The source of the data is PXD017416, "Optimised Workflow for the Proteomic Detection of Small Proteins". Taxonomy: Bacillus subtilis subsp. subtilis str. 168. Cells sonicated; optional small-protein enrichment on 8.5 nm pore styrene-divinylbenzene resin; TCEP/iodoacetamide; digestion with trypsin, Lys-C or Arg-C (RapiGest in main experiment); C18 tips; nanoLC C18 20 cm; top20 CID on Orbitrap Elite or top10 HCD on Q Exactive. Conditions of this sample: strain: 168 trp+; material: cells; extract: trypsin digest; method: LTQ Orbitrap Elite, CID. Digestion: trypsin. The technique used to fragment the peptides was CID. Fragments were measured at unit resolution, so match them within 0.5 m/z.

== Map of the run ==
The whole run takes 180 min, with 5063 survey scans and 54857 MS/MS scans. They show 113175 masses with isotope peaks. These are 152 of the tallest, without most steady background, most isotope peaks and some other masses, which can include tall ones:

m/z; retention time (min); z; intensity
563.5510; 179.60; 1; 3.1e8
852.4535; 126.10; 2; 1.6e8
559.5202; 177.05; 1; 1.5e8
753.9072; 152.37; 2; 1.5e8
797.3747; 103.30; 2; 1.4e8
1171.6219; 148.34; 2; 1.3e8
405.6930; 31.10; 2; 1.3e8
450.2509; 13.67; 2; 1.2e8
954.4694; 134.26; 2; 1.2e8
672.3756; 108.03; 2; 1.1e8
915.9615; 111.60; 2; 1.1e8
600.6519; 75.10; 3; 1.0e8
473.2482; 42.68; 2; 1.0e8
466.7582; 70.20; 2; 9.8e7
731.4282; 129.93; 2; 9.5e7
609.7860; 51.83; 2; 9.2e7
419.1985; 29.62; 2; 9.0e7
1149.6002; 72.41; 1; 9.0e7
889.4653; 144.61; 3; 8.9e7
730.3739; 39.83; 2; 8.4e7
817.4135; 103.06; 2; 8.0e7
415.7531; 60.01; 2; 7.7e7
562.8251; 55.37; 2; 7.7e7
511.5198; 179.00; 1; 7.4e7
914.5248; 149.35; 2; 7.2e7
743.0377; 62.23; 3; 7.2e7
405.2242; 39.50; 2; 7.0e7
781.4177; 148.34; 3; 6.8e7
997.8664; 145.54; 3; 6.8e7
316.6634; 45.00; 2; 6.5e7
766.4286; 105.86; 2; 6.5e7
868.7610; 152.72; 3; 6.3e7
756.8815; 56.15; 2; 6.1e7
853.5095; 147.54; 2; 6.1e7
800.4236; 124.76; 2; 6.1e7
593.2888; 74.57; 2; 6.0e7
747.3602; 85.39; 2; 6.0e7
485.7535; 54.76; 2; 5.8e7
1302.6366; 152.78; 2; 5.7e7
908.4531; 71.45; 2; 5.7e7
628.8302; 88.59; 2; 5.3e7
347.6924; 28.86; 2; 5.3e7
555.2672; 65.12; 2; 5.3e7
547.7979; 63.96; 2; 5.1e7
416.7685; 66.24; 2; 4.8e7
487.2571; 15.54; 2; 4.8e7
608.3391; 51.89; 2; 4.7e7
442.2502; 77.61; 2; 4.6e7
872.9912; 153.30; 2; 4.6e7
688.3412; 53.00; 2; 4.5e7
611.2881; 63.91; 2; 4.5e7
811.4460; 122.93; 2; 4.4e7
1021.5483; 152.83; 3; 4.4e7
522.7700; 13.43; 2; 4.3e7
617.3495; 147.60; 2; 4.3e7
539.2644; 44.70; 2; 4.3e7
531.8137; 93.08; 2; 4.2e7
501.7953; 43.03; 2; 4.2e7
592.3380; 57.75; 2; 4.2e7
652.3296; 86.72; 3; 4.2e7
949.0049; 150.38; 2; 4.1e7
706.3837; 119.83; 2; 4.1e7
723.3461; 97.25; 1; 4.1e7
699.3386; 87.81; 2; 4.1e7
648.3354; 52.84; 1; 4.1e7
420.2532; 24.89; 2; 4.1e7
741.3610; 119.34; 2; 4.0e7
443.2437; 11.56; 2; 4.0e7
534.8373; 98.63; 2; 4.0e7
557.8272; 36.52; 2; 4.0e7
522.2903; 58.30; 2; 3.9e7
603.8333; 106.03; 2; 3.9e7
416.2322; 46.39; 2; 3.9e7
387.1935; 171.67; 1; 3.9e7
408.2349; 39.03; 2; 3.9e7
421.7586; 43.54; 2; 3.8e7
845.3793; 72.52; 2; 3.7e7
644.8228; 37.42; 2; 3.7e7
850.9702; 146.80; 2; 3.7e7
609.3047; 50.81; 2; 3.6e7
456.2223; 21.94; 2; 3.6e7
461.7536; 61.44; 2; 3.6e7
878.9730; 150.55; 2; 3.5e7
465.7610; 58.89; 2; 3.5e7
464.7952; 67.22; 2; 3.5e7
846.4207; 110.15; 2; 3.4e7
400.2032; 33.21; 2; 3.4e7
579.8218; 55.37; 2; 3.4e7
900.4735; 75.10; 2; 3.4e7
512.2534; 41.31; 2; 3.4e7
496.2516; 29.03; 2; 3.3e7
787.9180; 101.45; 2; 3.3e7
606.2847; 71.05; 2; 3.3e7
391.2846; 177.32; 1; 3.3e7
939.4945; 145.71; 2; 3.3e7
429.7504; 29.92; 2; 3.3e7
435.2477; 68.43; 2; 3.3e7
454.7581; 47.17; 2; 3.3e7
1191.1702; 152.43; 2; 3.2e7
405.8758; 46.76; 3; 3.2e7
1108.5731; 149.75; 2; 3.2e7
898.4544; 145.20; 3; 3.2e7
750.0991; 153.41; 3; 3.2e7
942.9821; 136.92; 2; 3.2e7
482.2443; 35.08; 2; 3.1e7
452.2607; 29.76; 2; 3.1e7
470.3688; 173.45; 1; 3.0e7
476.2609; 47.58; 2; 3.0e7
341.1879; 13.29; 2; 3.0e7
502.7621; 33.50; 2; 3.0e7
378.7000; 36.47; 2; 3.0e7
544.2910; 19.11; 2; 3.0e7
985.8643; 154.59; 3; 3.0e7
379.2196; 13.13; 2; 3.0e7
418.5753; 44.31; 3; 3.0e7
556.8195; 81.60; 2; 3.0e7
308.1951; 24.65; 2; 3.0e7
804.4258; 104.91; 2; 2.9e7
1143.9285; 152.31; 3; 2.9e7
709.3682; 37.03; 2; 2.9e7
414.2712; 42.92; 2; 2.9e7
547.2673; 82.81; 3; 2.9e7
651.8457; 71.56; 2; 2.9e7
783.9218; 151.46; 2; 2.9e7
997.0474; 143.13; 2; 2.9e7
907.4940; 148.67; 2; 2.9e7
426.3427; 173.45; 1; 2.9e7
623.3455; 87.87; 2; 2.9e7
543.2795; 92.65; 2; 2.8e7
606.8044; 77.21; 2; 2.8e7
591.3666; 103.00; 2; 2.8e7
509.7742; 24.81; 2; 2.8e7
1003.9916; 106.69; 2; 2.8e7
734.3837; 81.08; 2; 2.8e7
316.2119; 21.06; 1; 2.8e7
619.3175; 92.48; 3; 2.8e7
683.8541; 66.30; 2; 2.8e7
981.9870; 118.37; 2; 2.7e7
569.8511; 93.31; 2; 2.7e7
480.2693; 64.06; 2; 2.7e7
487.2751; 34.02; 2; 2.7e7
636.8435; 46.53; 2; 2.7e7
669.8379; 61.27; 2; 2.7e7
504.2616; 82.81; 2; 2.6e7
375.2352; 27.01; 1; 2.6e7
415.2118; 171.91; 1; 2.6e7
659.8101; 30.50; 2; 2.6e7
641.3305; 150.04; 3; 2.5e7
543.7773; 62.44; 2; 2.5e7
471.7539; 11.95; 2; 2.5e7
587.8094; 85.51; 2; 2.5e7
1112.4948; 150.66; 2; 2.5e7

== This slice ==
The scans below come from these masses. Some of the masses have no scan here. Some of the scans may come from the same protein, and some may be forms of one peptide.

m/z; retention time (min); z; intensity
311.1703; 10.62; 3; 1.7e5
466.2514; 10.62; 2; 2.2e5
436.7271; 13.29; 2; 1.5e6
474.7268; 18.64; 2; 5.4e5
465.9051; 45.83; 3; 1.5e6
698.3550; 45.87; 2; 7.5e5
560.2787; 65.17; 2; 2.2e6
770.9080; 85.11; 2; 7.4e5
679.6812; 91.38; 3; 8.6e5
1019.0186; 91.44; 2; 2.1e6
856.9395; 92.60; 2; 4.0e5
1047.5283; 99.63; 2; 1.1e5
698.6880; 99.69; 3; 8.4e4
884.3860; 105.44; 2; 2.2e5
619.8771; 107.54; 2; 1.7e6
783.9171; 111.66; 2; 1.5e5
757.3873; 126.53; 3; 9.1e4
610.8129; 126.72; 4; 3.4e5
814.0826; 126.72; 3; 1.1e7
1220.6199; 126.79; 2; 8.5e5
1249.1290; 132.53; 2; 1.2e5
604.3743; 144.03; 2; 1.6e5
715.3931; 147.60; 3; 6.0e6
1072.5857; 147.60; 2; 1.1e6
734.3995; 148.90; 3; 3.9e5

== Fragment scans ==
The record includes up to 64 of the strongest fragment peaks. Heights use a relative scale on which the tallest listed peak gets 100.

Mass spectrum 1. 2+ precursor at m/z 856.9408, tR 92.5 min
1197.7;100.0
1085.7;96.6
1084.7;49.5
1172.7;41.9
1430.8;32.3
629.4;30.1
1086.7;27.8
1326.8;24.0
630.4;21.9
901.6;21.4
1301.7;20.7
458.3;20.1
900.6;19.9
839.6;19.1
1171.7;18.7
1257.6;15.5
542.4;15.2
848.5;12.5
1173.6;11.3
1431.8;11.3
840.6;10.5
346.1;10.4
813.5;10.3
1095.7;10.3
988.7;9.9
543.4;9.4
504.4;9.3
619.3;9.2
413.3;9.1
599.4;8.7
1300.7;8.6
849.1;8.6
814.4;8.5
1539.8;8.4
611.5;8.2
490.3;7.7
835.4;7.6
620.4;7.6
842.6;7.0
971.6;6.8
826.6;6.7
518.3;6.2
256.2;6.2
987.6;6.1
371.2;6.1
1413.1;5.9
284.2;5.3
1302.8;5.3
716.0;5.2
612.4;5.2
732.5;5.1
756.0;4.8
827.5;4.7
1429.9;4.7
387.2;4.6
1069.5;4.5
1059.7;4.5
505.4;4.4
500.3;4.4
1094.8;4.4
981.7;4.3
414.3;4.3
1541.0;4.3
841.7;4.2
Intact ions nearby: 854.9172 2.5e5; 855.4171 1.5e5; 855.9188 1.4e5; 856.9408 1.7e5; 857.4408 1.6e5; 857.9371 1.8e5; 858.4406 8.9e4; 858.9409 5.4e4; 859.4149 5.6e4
Interpretation: (+57.02)-LLEESPSPALDSEIR
Estimated confidence: favoured
Protein: Biotin carboxylase 1 (accC1, P49787), if the peptide is right
Annotation:
504.4,y4
619.3,y5
732.5,y6
900.6,y8
987.6,y9
1084.7,y10
1171.7,y11
1300.7,y12
1429.9,y13
284.2,b2
413.3,b3
542.4,b4
629.4,b5
813.5,b7
981.7,b9
1094.8,b10
611.5,b5-H2O
256.2,a2

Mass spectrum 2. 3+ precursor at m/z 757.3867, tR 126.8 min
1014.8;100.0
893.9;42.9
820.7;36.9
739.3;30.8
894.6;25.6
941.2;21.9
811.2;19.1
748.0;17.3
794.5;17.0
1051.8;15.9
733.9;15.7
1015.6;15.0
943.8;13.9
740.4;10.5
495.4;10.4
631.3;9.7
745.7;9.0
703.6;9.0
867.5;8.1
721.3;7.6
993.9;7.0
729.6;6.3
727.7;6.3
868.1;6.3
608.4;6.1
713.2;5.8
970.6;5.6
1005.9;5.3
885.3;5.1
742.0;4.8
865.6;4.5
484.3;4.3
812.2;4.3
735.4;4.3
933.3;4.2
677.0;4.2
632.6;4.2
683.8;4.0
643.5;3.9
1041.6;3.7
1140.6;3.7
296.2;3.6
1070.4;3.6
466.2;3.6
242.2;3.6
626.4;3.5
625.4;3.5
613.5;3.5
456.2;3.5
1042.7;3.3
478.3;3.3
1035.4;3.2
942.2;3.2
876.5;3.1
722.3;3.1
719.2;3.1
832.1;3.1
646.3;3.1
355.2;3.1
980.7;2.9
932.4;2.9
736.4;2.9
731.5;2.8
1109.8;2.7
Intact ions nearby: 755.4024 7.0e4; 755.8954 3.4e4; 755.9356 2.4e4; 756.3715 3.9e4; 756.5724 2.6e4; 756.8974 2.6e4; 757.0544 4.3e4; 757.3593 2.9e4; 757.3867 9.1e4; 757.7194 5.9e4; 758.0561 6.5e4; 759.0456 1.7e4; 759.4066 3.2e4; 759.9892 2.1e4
Interpretation: APDTVFPFSQAESVWLPNHK
Estimated confidence: probable
Protein: Pyruvate dehydrogenase E1 component subunit beta (pdhB, P21882)
Annotation:
495.4,y4
608.4,y5
794.5,y6
980.7,y8
1109.8,y9
820.7,y14^2
893.9,y15^2
943.8,y16^2
1051.8,y18^2
733.9,y19^3
484.3,b5
631.3,b6
739.3,b14^2
832.1,b15^2
478.3,y4-NH3
876.5,y7-NH3

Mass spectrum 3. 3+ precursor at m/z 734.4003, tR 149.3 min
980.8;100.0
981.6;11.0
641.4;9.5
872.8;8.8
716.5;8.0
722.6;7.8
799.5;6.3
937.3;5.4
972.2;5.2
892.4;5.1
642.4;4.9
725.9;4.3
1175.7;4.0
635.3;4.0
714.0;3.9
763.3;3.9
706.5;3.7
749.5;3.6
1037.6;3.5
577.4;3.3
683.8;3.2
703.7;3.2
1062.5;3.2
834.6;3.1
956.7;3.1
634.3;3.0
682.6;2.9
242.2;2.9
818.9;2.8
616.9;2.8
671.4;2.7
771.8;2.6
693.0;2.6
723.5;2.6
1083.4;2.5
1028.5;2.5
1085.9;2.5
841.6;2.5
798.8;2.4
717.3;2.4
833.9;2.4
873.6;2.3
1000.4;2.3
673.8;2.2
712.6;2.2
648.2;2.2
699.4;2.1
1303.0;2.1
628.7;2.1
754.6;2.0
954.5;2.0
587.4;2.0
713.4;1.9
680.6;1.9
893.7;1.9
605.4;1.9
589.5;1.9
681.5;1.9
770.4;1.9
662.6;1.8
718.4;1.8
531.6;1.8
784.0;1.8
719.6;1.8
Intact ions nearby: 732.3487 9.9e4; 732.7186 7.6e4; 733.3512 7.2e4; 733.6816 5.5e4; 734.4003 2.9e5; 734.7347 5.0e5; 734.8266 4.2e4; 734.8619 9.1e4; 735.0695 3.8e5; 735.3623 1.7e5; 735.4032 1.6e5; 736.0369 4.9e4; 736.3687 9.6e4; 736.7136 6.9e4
Interpretation: (+57.02)-ALSEFVIEGIETTIPFHLK
Estimated confidence: favoured
Protein: Biotin carboxylase 1 (accC1, P49787), if the peptide is right
Annotation:
641.4,y5
754.6,y6
956.7,y8
693.0,y12^2
749.5,y13^2
872.8,y15^2
937.3,y16^2
980.8,y17^2
587.4,b5-H2O
642.4,y5 isotope

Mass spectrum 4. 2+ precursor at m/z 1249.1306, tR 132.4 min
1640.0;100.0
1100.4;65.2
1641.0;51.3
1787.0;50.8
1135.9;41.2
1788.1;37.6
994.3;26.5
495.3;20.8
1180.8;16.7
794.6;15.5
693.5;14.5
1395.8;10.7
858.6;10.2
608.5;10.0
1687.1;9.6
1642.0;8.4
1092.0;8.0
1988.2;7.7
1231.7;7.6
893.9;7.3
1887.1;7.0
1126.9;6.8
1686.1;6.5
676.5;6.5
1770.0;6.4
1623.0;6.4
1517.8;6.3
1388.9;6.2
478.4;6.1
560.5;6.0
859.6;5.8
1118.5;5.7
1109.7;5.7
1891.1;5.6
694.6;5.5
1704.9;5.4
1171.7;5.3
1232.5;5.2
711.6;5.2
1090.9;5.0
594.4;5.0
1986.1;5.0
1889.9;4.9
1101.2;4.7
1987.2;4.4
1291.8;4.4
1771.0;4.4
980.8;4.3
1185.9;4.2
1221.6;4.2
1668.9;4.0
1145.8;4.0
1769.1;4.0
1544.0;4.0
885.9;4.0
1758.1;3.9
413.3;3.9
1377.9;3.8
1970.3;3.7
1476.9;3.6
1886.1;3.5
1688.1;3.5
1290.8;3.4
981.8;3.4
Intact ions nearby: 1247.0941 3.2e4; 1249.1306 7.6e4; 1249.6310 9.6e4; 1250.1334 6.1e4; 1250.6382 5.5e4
Relative to scan 2, the neutral mass is about 227.11 Da heavier. The peaks in common include scan 2's y4, y5, y6, y8 and y9. Shifted by that mass: scan 2's b5 to 711.6 (b7 here), b6 to 858.6 (b8 here).
Interpretation: (+57.02)-VAAPDTVFPFSQAESVWLPNHK
Estimated confidence: uncertain
Protein: Pyruvate dehydrogenase E1 component subunit beta (pdhB, P21882), if the peptide is right
Annotation:
495.3,y4
608.5,y5
794.6,y6
980.8,y8
1109.7,y9
1180.8,y10
1395.8,y12
1640.0,y14
1787.0,y15
1886.1,y16
994.3,y17^2
1100.4,y19^2
1135.9,y20^2
711.6,b7
858.6,b8
1388.9,b13
1517.8,b14
1889.9,b17
478.4,y4-NH3
1290.8,y11-H2O
1291.8,y11-NH3
1377.9,y12-H2O
1769.1,y15-H2O
1770.0,y15-NH3
594.4,b6-H2O
693.5,b7-H2O
1171.7,b11-H2O
1686.1,b16-H2O
1986.1,b18-NH3
694.6,b7-H2O isotope
859.6,b8 isotope
981.8,y8 isotope
1641.0,y14 isotope
1771.0,y15-NH3 isotope
1788.1,y15 isotope
1891.1,b17 isotope

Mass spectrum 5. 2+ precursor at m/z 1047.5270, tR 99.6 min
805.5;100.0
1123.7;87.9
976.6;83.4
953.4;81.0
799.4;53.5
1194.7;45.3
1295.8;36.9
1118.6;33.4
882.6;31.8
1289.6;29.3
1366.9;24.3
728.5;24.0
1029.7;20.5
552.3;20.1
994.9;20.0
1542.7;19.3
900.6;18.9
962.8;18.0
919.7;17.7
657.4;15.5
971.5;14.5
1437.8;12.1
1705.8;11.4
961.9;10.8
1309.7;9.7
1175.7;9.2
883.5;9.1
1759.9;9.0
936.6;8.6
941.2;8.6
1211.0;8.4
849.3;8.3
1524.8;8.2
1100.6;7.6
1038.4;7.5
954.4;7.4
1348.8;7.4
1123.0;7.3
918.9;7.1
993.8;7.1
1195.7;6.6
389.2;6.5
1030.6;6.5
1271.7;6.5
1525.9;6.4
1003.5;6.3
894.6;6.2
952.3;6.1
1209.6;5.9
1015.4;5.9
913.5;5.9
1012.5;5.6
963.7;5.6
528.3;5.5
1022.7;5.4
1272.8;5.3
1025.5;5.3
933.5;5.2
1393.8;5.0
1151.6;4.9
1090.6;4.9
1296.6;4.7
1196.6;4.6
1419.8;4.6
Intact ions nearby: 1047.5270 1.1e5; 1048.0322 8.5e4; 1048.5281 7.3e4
Interpretation: (+57.02)-ITQQEAATAFGNPGVYIEK
Estimated confidence: probable
Protein: Biotin carboxylase 1 (accC1, P49787)
Annotation:
389.2,y3
552.3,y4
805.5,y7
919.7,y8
976.6,y9
1123.7,y10
1194.7,y11
1295.8,y12
1366.9,y13
1437.8,y14
962.8,y18^2
528.3,b4
657.4,b5
728.5,b6
799.4,b7
900.6,b8
971.5,b9
1118.6,b10
1175.7,b11
1289.6,b12
1542.7,b15
1705.8,b16
1348.8,y13-H2O
1419.8,y14-H2O
882.6,b8-H2O
1100.6,b10-H2O
1271.7,b12-H2O
1524.8,b15-H2O
1090.6,a10
953.4,b9-H2O or y18-H2O^2
1195.7,y11 isotope
1296.6,y12 isotope

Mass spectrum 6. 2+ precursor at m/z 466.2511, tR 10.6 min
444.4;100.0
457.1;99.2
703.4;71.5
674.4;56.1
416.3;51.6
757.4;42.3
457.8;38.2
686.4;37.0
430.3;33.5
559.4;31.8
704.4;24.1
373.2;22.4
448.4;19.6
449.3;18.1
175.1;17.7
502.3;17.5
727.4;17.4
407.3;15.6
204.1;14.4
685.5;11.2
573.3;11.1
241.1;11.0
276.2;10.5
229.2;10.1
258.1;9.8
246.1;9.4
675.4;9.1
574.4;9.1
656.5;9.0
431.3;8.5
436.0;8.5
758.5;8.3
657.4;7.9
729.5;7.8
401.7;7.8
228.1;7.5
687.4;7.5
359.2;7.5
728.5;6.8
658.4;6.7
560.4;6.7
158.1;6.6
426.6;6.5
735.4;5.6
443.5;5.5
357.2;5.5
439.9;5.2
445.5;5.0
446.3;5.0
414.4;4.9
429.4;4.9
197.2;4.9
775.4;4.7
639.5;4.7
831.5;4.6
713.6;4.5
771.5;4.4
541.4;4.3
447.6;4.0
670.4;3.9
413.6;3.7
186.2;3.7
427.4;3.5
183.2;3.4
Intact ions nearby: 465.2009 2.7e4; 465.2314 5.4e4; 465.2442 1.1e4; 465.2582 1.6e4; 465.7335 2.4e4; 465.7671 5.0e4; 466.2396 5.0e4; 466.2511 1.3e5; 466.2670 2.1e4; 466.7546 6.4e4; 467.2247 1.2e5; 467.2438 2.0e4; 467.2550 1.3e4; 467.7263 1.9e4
Interpretation: TRDEAIAR
Estimated confidence: secure
Protein: Biotin carboxylase 1 (accC1, P49787)
Annotation:
175.1,y1
246.1,y2
359.2,y3
430.3,y4
559.4,y5
674.4,y6
258.1,b2
373.2,b3
502.3,b4
573.3,b5
686.4,b6
757.4,b7
158.1,y1-NH3
228.1,y2-H2O
229.2,y2-NH3
241.1,b2-NH3
729.5,a7
457.1,p-H2O^2
431.3,y4 isotope
560.4,y5 isotope
675.4,y6 isotope
687.4,b6 isotope
758.5,b7 isotope

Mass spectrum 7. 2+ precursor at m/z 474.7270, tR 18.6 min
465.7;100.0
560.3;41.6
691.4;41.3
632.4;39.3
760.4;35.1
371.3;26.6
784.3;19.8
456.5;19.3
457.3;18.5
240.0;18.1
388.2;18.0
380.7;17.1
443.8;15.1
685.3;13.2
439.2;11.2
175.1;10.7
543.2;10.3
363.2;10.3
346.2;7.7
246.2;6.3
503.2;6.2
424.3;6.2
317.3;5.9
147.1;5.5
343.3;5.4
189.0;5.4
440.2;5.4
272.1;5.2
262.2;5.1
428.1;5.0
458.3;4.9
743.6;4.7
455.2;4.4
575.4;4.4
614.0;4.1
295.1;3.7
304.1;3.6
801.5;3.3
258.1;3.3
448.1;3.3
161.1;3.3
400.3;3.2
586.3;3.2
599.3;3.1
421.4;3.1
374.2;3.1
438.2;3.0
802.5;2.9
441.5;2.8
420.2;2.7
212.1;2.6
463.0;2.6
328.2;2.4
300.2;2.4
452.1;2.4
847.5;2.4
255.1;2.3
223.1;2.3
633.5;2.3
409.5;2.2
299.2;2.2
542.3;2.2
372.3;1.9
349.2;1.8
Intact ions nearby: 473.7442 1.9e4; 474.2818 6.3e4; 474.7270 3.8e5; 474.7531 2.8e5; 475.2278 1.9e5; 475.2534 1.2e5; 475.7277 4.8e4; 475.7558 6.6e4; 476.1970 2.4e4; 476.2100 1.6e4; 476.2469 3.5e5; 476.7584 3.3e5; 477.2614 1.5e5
Interpretation: EQMGDAAVK
Estimated confidence: secure
Protein: Biotin carboxylase 1 (accC1, P49787)
Annotation:
147.1,y1
246.2,y2
317.3,y3
388.2,y4
503.2,y5
560.3,y6
691.4,y7
346.2,y7^2
258.1,b2
632.4,b6
299.2,y3-H2O
300.2,y3-NH3
542.3,y6-H2O
240.0,b2-H2O
428.1,b4-H2O
543.2,b5-H2O
685.3,b7-H2O
784.3,b8-H2O
371.3,y4-NH3 or b3-H2O
465.7,p-H2O^2
633.5,b6 isotope

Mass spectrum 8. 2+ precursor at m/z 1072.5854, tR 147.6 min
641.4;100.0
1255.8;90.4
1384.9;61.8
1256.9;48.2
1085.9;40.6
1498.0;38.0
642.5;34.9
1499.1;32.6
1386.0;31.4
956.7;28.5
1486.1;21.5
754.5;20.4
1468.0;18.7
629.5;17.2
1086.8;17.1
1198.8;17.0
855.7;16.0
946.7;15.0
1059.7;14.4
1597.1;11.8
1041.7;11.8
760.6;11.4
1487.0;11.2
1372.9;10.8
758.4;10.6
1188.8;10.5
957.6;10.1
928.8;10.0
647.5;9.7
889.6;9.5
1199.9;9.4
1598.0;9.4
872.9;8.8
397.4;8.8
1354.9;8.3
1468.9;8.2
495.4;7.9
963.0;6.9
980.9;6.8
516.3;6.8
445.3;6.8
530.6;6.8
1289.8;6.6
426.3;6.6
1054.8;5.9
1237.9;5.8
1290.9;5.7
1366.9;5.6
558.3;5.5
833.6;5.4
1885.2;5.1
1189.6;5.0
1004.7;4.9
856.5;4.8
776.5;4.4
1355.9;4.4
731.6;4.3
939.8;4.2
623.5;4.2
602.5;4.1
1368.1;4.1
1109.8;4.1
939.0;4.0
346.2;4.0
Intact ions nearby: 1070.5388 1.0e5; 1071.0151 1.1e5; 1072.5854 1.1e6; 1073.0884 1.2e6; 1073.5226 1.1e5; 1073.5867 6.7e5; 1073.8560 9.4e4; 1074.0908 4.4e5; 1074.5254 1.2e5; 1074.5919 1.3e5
Interpretation: ALSEFVIEGIETTIPFHLK
Estimated confidence: secure
Protein: Biotin carboxylase 1 (accC1, P49787)
Annotation:
397.4,y3
641.4,y5
754.5,y6
855.7,y7
956.7,y8
1085.9,y9
1198.8,y10
1255.8,y11
1384.9,y12
1498.0,y13
1597.1,y14
872.9,y15^2
980.9,y17^2
647.5,b6
760.6,b7
889.6,b8
946.7,b9
1059.7,b10
1188.8,b11
1289.8,b12
1885.2,b17
623.5,y5-H2O
1237.9,y11-H2O
1366.9,y12-H2O
629.5,b6-H2O
1041.7,b10-H2O
1372.9,b13-H2O
642.5,y5 isotope
856.5,y7 isotope
957.6,y8 isotope
1086.8,y9 isotope
1189.6,b11 isotope
1199.9,y10 isotope
1256.9,y11 isotope
1290.9,b12 isotope
1368.1,y12-H2O isotope
1386.0,y12 isotope
1499.1,y13 isotope
1598.0,y14 isotope

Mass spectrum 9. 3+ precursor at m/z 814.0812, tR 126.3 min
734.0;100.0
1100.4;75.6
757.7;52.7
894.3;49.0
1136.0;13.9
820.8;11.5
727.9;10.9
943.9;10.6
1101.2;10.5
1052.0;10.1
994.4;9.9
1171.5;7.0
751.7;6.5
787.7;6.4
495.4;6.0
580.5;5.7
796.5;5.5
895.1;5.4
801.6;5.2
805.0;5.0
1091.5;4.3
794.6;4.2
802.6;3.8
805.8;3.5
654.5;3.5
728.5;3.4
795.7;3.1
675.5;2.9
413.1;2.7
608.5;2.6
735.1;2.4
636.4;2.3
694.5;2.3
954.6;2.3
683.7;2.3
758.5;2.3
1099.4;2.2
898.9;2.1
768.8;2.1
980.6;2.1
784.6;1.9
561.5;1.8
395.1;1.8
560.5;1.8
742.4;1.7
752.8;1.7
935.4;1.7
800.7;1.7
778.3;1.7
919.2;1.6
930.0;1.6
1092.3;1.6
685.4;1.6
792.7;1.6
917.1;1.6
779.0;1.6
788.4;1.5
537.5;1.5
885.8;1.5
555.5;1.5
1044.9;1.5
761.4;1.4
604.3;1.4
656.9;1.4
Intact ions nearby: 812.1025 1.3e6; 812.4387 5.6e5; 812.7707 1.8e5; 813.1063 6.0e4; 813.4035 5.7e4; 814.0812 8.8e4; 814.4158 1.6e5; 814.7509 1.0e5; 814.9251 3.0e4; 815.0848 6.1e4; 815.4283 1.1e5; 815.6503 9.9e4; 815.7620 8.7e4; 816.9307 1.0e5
Relative to scan 2, this peptide measures about 170.08 Da heavier. The peaks in common include scan 2's y5, y6, y8, y14^2, y15^2, y16^2, y18^2 and y19^3. Moved by the same mass: scan 2's b5 to 654.5 (b7 here), b6 to 801.6 (b8 here).
Interpretation: VAAPDTVFPFSQAESVWLPNHK
Estimated confidence: secure
Protein: Pyruvate dehydrogenase E1 component subunit beta (pdhB, P21882)
Annotation:
495.4,y4
608.5,y5
794.6,y6
980.6,y8
820.8,y14^2
894.3,y15^2
943.9,y16^2
994.4,y17^2
1052.0,y18^2
1100.4,y19^2
734.0,y19^3
1136.0,y20^2
757.7,y20^3
654.5,b7
801.6,b8
727.9,y19-H2O^3

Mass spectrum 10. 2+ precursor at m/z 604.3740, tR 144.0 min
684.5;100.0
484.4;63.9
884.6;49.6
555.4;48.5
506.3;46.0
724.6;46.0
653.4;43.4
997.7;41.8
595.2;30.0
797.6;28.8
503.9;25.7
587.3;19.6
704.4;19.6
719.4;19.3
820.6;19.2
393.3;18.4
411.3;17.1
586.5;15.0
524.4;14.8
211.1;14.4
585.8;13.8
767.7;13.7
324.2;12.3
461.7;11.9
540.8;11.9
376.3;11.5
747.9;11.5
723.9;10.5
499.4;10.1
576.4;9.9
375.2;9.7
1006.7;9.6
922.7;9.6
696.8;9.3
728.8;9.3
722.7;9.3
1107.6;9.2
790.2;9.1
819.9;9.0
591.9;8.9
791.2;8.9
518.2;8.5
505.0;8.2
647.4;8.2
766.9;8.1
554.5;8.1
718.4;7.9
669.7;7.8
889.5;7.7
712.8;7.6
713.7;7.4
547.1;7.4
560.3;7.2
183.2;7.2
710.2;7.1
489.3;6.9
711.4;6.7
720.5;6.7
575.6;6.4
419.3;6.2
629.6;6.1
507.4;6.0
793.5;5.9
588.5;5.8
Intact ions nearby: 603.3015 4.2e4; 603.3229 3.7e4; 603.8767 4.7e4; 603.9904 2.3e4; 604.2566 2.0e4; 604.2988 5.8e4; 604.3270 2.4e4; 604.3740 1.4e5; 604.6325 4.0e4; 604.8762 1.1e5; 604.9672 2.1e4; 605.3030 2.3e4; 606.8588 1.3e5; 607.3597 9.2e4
Interpretation: (+26.02)-AILSLEAPVLR
Estimated confidence: probable
Protein: Pyruvate dehydrogenase E1 component subunit beta (pdhB, P21882)
Annotation:
484.4,y4
555.4,y5
684.5,y6
797.6,y7
884.6,y8
997.7,y9
499.4,y9^2
211.1,b2
324.2,b3
411.3,b4
524.4,b5
653.4,b6
724.6,b7
547.1,y10-H2O^2
393.3,b4-H2O
506.3,b5-H2O
183.2,a2
793.5,a8

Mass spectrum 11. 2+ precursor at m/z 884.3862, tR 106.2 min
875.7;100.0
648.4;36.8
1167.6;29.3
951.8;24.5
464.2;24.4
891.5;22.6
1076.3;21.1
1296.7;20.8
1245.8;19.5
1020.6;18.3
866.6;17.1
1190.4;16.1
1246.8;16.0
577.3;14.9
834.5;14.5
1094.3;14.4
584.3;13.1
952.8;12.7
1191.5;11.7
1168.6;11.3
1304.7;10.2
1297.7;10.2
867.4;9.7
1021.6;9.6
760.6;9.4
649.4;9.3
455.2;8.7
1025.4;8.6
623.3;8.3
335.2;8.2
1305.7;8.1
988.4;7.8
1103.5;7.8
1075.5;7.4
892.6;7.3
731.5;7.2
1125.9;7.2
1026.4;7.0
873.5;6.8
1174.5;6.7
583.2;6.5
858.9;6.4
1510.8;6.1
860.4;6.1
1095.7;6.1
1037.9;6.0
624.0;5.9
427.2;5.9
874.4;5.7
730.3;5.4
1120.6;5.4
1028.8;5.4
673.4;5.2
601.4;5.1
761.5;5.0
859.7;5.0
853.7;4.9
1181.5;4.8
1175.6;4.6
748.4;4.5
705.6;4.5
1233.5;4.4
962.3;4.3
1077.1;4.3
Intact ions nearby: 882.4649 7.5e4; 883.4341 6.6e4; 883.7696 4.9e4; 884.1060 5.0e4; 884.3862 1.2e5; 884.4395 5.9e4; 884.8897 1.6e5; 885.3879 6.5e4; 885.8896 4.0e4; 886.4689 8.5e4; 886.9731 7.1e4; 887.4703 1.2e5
Interpretation: QEDVEFEGWAIEC(+57.02)R
Estimated confidence: secure
Protein: Biotin carboxylase 1 (accC1, P49787)
Annotation:
335.2,y2
464.2,y3
577.3,y4
648.4,y5
834.5,y6
891.5,y7
1020.6,y8
1167.6,y9
1296.7,y10
1510.8,y12
601.4,b5
748.4,b6
1120.6,b9
1304.7,b11
873.5,y7-H2O
455.2,b4-NH3
583.2,b5-H2O
584.3,b5-NH3
730.3,b6-H2O
731.5,b6-NH3
860.4,b7-NH3
1103.5,b9-NH3
1174.5,b10-NH3
875.7,p-H2O^2
649.4,y5 isotope
892.6,y7 isotope
1021.6,y8 isotope
1168.6,y9 isotope
1175.6,b10-NH3 isotope
1297.7,y10 isotope
1305.7,b11 isotope

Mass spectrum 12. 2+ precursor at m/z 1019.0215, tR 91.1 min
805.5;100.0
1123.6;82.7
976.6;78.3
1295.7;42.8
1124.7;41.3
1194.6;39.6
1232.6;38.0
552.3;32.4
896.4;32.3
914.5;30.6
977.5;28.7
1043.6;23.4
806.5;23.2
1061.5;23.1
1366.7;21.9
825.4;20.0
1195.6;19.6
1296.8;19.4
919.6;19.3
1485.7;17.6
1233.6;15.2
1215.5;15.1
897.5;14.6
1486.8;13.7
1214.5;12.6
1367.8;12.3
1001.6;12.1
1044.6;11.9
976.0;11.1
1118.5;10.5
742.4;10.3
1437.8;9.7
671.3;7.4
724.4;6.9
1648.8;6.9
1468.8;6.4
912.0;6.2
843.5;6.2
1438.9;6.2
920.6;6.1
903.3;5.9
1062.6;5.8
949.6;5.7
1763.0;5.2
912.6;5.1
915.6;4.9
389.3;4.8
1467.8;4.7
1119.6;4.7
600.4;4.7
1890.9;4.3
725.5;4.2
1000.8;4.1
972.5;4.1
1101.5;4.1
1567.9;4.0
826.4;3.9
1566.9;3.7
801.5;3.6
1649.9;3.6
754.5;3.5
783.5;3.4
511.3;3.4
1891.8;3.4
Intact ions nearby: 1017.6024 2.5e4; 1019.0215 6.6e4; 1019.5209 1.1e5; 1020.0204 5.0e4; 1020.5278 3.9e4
Against scan 5, this peptide measures about 57.01 Da lighter. The peaks in common include that scan's y7, y8, y9, y10, y11, y12, y13 and y14. Moved by the same mass: scan 5's b5 to 600.4, b6 to 671.3, b7 to 742.4, b8 to 843.5, b9 to 914.5.
Interpretation: ITQQEAATAFGNPGVYIEK
Estimated confidence: secure
Protein: Biotin carboxylase 1 (accC1, P49787)
Annotation:
389.3,y3
552.3,y4
805.5,y7
919.6,y8
976.6,y9
1123.6,y10
1194.6,y11
1295.7,y12
1366.7,y13
1437.8,y14
1566.9,y15
912.0,y17^2
600.4,b5
671.3,b6
742.4,b7
843.5,b8
914.5,b9
1061.5,b10
1118.5,b11
1232.6,b12
1485.7,b15
1648.8,b16
1890.9,b18
724.4,b7-H2O
825.4,b8-H2O
896.4,b9-H2O
1043.6,b10-H2O
1101.5,b11-NH3
1214.5,b12-H2O
1215.5,b12-NH3
1467.8,b15-H2O
1468.8,b15-NH3
806.5,y7 isotope
897.5,b9-H2O isotope
915.6,b9 isotope
920.6,y8 isotope
977.5,y9 isotope
1044.6,b10-H2O isotope
1062.6,b10 isotope
1119.6,b11 isotope
1124.7,y10 isotope
1195.6,y11 isotope
1233.6,b12 isotope
1296.8,y12 isotope
1367.8,y13 isotope
1438.9,y14 isotope
1486.8,b15 isotope
1567.9,y15 isotope
1649.9,b16 isotope
1891.8,b18 isotope

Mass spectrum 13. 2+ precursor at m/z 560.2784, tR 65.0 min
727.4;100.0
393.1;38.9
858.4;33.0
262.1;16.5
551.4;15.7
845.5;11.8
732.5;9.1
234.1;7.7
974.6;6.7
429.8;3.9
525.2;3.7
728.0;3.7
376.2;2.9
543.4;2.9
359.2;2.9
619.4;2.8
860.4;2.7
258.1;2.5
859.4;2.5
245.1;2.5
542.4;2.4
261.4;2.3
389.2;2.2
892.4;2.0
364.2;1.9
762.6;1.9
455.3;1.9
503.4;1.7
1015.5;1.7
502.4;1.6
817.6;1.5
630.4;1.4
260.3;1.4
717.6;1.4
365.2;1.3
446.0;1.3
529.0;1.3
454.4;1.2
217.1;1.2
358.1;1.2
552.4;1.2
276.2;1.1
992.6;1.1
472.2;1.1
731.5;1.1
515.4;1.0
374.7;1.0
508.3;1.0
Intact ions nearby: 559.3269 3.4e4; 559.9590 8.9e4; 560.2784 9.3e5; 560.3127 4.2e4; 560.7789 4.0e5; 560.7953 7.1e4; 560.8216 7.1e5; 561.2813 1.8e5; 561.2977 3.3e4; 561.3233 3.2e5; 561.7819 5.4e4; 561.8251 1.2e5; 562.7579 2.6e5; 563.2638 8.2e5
Interpretation: NFMPSPGEIK
Estimated confidence: secure
Protein: Biotin carboxylase 1 (accC1, P49787)
Annotation:
389.2,y3
543.4,y5
727.4,y7
858.4,y8
429.8,y8^2
262.1,b2
393.1,b3
860.4,b8
525.2,y5-H2O
245.1,b2-NH3
376.2,b3-NH3
234.1,a2
551.4,p-H2O^2
859.4,y8 isotope

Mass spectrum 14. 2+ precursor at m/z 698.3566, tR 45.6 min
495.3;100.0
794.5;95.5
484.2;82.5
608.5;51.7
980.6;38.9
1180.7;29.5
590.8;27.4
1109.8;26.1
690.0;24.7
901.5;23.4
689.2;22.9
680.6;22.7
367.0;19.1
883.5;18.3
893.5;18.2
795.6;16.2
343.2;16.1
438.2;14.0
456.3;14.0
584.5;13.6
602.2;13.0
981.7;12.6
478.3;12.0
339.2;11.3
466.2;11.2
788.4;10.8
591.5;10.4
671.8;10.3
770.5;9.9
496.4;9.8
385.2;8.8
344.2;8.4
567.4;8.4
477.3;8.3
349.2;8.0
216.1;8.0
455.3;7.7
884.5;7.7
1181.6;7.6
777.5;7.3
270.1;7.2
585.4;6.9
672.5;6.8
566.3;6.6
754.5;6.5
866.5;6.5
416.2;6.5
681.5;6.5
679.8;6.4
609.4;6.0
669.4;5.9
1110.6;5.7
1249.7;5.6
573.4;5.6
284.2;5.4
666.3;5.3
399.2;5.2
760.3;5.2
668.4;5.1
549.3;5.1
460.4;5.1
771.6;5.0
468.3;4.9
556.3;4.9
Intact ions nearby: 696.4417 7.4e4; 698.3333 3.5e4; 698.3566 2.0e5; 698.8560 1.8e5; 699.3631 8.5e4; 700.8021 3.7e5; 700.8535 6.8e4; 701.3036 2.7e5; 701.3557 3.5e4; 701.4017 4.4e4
Relative to scan 2, the neutral mass is about 874.44 Da lighter. The peaks in common include scan 2's y4, y5, y6, y8 and y9.
Interpretation: SQAESVWLPNHK
Estimated confidence: secure
Protein: Pyruvate dehydrogenase E1 component subunit beta (pdhB, P21882)
Annotation:
284.2,y2
495.3,y4
608.5,y5
794.5,y6
893.5,y7
980.6,y8
1109.8,y9
1180.7,y10
216.1,b2
416.2,b4
602.2,b6
788.4,b7
901.5,b8
1249.7,b11
477.3,y4-H2O
478.3,y4-NH3
777.5,y6-NH3
270.1,b3-NH3
399.2,b4-NH3
770.5,b7-H2O
883.5,b8-H2O
760.3,a7
496.4,y4 isotope
609.4,y5 isotope
795.6,y6 isotope
981.7,y8 isotope
1110.6,y9 isotope
1181.6,y10 isotope

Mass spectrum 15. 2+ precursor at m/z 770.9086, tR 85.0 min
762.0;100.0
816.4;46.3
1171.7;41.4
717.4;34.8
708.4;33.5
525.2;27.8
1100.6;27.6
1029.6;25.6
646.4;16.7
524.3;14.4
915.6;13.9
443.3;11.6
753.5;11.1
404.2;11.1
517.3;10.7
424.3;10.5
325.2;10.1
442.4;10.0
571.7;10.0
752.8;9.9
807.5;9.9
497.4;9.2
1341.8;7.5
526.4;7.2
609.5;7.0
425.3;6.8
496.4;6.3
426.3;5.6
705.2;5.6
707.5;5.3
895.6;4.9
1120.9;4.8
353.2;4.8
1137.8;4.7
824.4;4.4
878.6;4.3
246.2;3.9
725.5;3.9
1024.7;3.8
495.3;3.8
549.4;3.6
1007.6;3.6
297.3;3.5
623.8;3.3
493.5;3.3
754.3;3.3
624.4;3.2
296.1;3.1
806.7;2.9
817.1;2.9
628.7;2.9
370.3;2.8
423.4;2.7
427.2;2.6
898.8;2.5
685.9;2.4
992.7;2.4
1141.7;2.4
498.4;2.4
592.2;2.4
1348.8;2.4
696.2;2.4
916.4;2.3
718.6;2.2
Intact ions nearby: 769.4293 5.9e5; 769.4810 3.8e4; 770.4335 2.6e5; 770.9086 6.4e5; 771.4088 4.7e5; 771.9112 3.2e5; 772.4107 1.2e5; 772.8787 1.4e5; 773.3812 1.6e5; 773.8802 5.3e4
Interpretation: QAGIAANVVAEINDR
Estimated confidence: secure
Protein: Pyruvate dehydrogenase E1 component subunit beta (pdhB, P21882)
Annotation:
404.2,y3
517.3,y4
646.4,y5
717.4,y6
816.4,y7
915.6,y8
1029.6,y9
1100.6,y10
1171.7,y11
1341.8,y13
370.3,b4
725.5,b8
824.4,b9
895.6,b10
1024.7,b11
1137.8,b12
353.2,b4-NH3
423.4,b5-H2O
424.3,b5-NH3
495.3,b6-NH3
609.5,b7-NH3
707.5,b8-H2O
708.4,b8-NH3
807.5,b9-NH3
878.6,b10-NH3
1007.6,b11-NH3
1348.8,b14-H2O
762.0,p-H2O^2
718.6,y6 isotope

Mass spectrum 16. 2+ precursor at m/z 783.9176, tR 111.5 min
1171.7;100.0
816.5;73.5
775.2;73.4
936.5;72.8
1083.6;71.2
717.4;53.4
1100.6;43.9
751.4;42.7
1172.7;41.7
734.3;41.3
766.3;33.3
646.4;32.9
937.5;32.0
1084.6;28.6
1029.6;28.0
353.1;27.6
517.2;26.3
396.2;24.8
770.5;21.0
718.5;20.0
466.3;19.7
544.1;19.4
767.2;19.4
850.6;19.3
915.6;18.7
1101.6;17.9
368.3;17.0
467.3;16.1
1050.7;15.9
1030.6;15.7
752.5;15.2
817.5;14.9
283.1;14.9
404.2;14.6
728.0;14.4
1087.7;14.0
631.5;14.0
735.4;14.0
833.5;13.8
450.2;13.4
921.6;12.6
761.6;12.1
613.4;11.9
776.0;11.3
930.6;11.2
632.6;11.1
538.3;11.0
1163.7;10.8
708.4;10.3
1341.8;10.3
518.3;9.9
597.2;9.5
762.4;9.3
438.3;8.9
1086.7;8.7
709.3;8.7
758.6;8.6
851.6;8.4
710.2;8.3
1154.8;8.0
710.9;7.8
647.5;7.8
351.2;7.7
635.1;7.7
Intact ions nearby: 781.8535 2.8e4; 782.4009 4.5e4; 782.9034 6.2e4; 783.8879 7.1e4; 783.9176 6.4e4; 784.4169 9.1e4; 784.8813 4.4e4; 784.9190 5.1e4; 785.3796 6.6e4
Relative to scan 15, this peptide measures about 26.02 Da heavier. Recurring here: scan 15's y5, y6, y7, y8, y9, y10, y11 and y13. Moved by the same mass: scan 15's b4 to 396.2, b8 to 751.4, b9 to 850.6, b10 to 921.6, b11 to 1050.7.
Interpretation: (+26.02)-QAGIAANVVAEINDR
Estimated confidence: probable
Protein: Pyruvate dehydrogenase E1 component subunit beta (pdhB, P21882)
Annotation:
404.2,y3
517.2,y4
646.4,y5
717.4,y6
816.5,y7
915.6,y8
1029.6,y9
1100.6,y10
1171.7,y11
1341.8,y13
283.1,b3
396.2,b4
467.3,b5
538.3,b6
751.4,b8
850.6,b9
921.6,b10
1050.7,b11
1163.7,b12
1083.6,y10-NH3
450.2,b5-NH3
833.5,b9-NH3
368.3,a4
775.2,p-H2O^2
518.3,y4 isotope
647.5,y5 isotope
718.5,y6 isotope
752.5,b8 isotope
817.5,y7 isotope
851.6,b9 isotope
1030.6,y9 isotope
1084.6,y10-NH3 isotope
1101.6,y10 isotope
1172.7,y11 isotope

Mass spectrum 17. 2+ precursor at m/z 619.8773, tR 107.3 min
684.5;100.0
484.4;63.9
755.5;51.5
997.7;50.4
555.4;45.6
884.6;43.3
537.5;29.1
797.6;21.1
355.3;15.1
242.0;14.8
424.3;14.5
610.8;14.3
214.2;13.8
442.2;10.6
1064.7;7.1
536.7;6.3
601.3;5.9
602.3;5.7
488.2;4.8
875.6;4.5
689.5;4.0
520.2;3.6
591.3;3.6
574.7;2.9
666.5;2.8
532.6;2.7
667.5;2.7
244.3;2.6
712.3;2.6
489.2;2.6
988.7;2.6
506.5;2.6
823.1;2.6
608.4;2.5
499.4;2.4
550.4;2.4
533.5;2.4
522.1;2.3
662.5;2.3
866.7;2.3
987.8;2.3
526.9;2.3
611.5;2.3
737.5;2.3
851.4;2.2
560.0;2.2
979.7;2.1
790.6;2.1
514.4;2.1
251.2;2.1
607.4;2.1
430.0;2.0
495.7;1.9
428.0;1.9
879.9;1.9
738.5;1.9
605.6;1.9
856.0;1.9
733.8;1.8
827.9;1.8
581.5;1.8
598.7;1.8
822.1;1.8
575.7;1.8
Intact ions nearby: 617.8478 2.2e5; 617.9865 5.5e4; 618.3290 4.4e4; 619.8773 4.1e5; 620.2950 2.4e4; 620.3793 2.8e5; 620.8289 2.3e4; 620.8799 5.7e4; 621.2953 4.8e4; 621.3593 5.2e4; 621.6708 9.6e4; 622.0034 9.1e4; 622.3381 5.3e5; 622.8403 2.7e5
Against scan 10, the neutral mass is about 31.01 Da heavier. Shared peaks include scan 10's y4, y5, y6, y7, y8, y9 and y9^2. Moved by the same mass: scan 10's b2 to 242.0, b3 to 355.3, b4 to 442.2, b7 to 755.5.
Interpretation: (+57.02)-AILSLEAPVLR
Estimated confidence: favoured
Protein: Pyruvate dehydrogenase E1 component subunit beta (pdhB, P21882), if the peptide is right
Annotation:
484.4,y4
555.4,y5
684.5,y6
797.6,y7
884.6,y8
997.7,y9
499.4,y9^2
242.0,b2
355.3,b3
442.2,b4
755.5,b7
1064.7,b10
979.7,y9-H2O
424.3,b4-H2O
737.5,b7-H2O
214.2,a2
537.5,b5-H2O or y5-H2O
610.8,p-H2O^2

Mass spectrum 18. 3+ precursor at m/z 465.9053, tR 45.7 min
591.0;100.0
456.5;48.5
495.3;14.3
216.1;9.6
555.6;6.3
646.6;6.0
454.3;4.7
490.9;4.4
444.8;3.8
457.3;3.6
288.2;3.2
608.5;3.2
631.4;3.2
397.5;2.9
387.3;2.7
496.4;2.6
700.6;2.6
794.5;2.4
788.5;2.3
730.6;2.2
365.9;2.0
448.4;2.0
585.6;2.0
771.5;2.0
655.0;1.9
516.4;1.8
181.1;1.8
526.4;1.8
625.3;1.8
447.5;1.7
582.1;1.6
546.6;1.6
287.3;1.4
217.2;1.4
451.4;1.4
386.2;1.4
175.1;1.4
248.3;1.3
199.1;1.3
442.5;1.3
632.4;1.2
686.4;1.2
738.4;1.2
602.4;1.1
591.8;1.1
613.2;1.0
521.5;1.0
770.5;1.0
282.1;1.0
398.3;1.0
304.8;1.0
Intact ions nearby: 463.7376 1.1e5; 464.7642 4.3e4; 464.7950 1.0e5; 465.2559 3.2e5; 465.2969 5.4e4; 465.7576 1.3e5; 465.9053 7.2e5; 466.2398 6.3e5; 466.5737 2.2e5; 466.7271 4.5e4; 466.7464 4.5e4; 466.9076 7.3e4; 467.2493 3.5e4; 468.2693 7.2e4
Same neutral mass as scan 14, in a different charge state and at about the same time. Shared peaks include that scan's b2, b7, y4, y5 and y6.
Interpretation: SQAESVWLPNHK
Estimated confidence: secure
Protein: Pyruvate dehydrogenase E1 component subunit beta (pdhB, P21882)
Annotation:
495.3,y4
608.5,y5
794.5,y6
555.6,y9^2
591.0,y10^2
216.1,b2
788.5,b7
496.4,y4 isotope

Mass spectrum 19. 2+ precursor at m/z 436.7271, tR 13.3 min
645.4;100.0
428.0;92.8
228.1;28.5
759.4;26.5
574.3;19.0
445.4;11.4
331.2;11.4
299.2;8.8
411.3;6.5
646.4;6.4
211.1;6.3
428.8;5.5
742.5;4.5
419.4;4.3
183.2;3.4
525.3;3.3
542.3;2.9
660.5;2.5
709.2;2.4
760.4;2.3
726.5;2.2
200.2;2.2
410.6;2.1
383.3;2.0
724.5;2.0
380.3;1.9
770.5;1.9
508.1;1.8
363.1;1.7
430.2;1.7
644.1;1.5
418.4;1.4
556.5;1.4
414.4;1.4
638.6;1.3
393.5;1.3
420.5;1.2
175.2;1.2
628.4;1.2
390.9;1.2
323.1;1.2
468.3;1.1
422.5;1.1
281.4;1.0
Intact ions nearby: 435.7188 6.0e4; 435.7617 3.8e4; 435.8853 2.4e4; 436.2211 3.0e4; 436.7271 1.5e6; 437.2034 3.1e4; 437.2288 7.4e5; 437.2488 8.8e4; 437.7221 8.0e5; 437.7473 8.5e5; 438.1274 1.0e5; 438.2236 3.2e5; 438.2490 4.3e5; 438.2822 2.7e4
Interpretation: INAENPSK
Estimated confidence: secure
Protein: Biotin carboxylase 1 (accC1, P49787)
Annotation:
331.2,y3
445.4,y4
574.3,y5
645.4,y6
759.4,y7
228.1,b2
299.2,b3
542.3,b5
726.5,b7
742.5,y7-NH3
211.1,b2-NH3
411.3,b4-NH3
525.3,b5-NH3
200.2,a2
428.0,p-H2O^2
646.4,y6 isotope
760.4,y7 isotope

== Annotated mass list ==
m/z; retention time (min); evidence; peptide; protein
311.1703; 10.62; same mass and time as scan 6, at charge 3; TRDEAIAR; accC1
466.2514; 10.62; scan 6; TRDEAIAR; accC1
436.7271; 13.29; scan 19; INAENPSK; accC1
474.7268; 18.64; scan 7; EQMGDAAVK; accC1
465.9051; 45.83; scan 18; SQAESVWLPNHK; pdhB
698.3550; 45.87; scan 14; SQAESVWLPNHK; pdhB
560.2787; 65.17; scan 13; NFMPSPGEIK; accC1
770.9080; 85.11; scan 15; QAGIAANVVAEINDR; pdhB
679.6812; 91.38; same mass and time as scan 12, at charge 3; ITQQEAATAFGNPGVYIEK; accC1
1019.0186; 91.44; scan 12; ITQQEAATAFGNPGVYIEK; accC1
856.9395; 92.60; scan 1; (+57.02)-LLEESPSPALDSEIR (uncertain); accC1, if the peptide is right
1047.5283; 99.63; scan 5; (+57.02)-ITQQEAATAFGNPGVYIEK; accC1
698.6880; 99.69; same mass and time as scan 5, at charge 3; (+57.02)-ITQQEAATAFGNPGVYIEK; accC1
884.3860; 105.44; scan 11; QEDVEFEGWAIEC(+57.02)R; accC1
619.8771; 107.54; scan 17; (+57.02)-AILSLEAPVLR (uncertain); pdhB, if the peptide is right
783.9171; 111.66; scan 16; (+26.02)-QAGIAANVVAEINDR; pdhB
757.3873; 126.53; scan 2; APDTVFPFSQAESVWLPNHK; pdhB
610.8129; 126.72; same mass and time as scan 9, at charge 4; VAAPDTVFPFSQAESVWLPNHK; pdhB
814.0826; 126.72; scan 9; VAAPDTVFPFSQAESVWLPNHK; pdhB
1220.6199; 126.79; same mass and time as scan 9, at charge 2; VAAPDTVFPFSQAESVWLPNHK; pdhB
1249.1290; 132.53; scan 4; (+57.02)-VAAPDTVFPFSQAESVWLPNHK (uncertain); pdhB, if the peptide is right
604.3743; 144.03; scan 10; (+26.02)-AILSLEAPVLR; pdhB
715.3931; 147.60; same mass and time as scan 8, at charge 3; ALSEFVIEGIETTIPFHLK; accC1
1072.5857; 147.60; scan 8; ALSEFVIEGIETTIPFHLK; accC1
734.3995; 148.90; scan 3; (+57.02)-ALSEFVIEGIETTIPFHLK (uncertain); accC1, if the peptide is right

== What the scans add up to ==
- Scans 2, 9, 10, 14, 15, 16 and 18: 5 peptides of Pyruvate dehydrogenase E1 component subunit beta (pdhB, P21882). These scans cover residues 266-313 of its 325 residues. Scans 4 and 17 may belong here too.
- Scans 5, 6, 7, 8, 11, 12, 13 and 19: 7 peptides of Biotin carboxylase 1 (accC1, P49787). These scans cover residues 183-201, 253-261, 326-357, 396-403 and 407-425 of its 450 residues. Scans 1 and 3 may belong here too.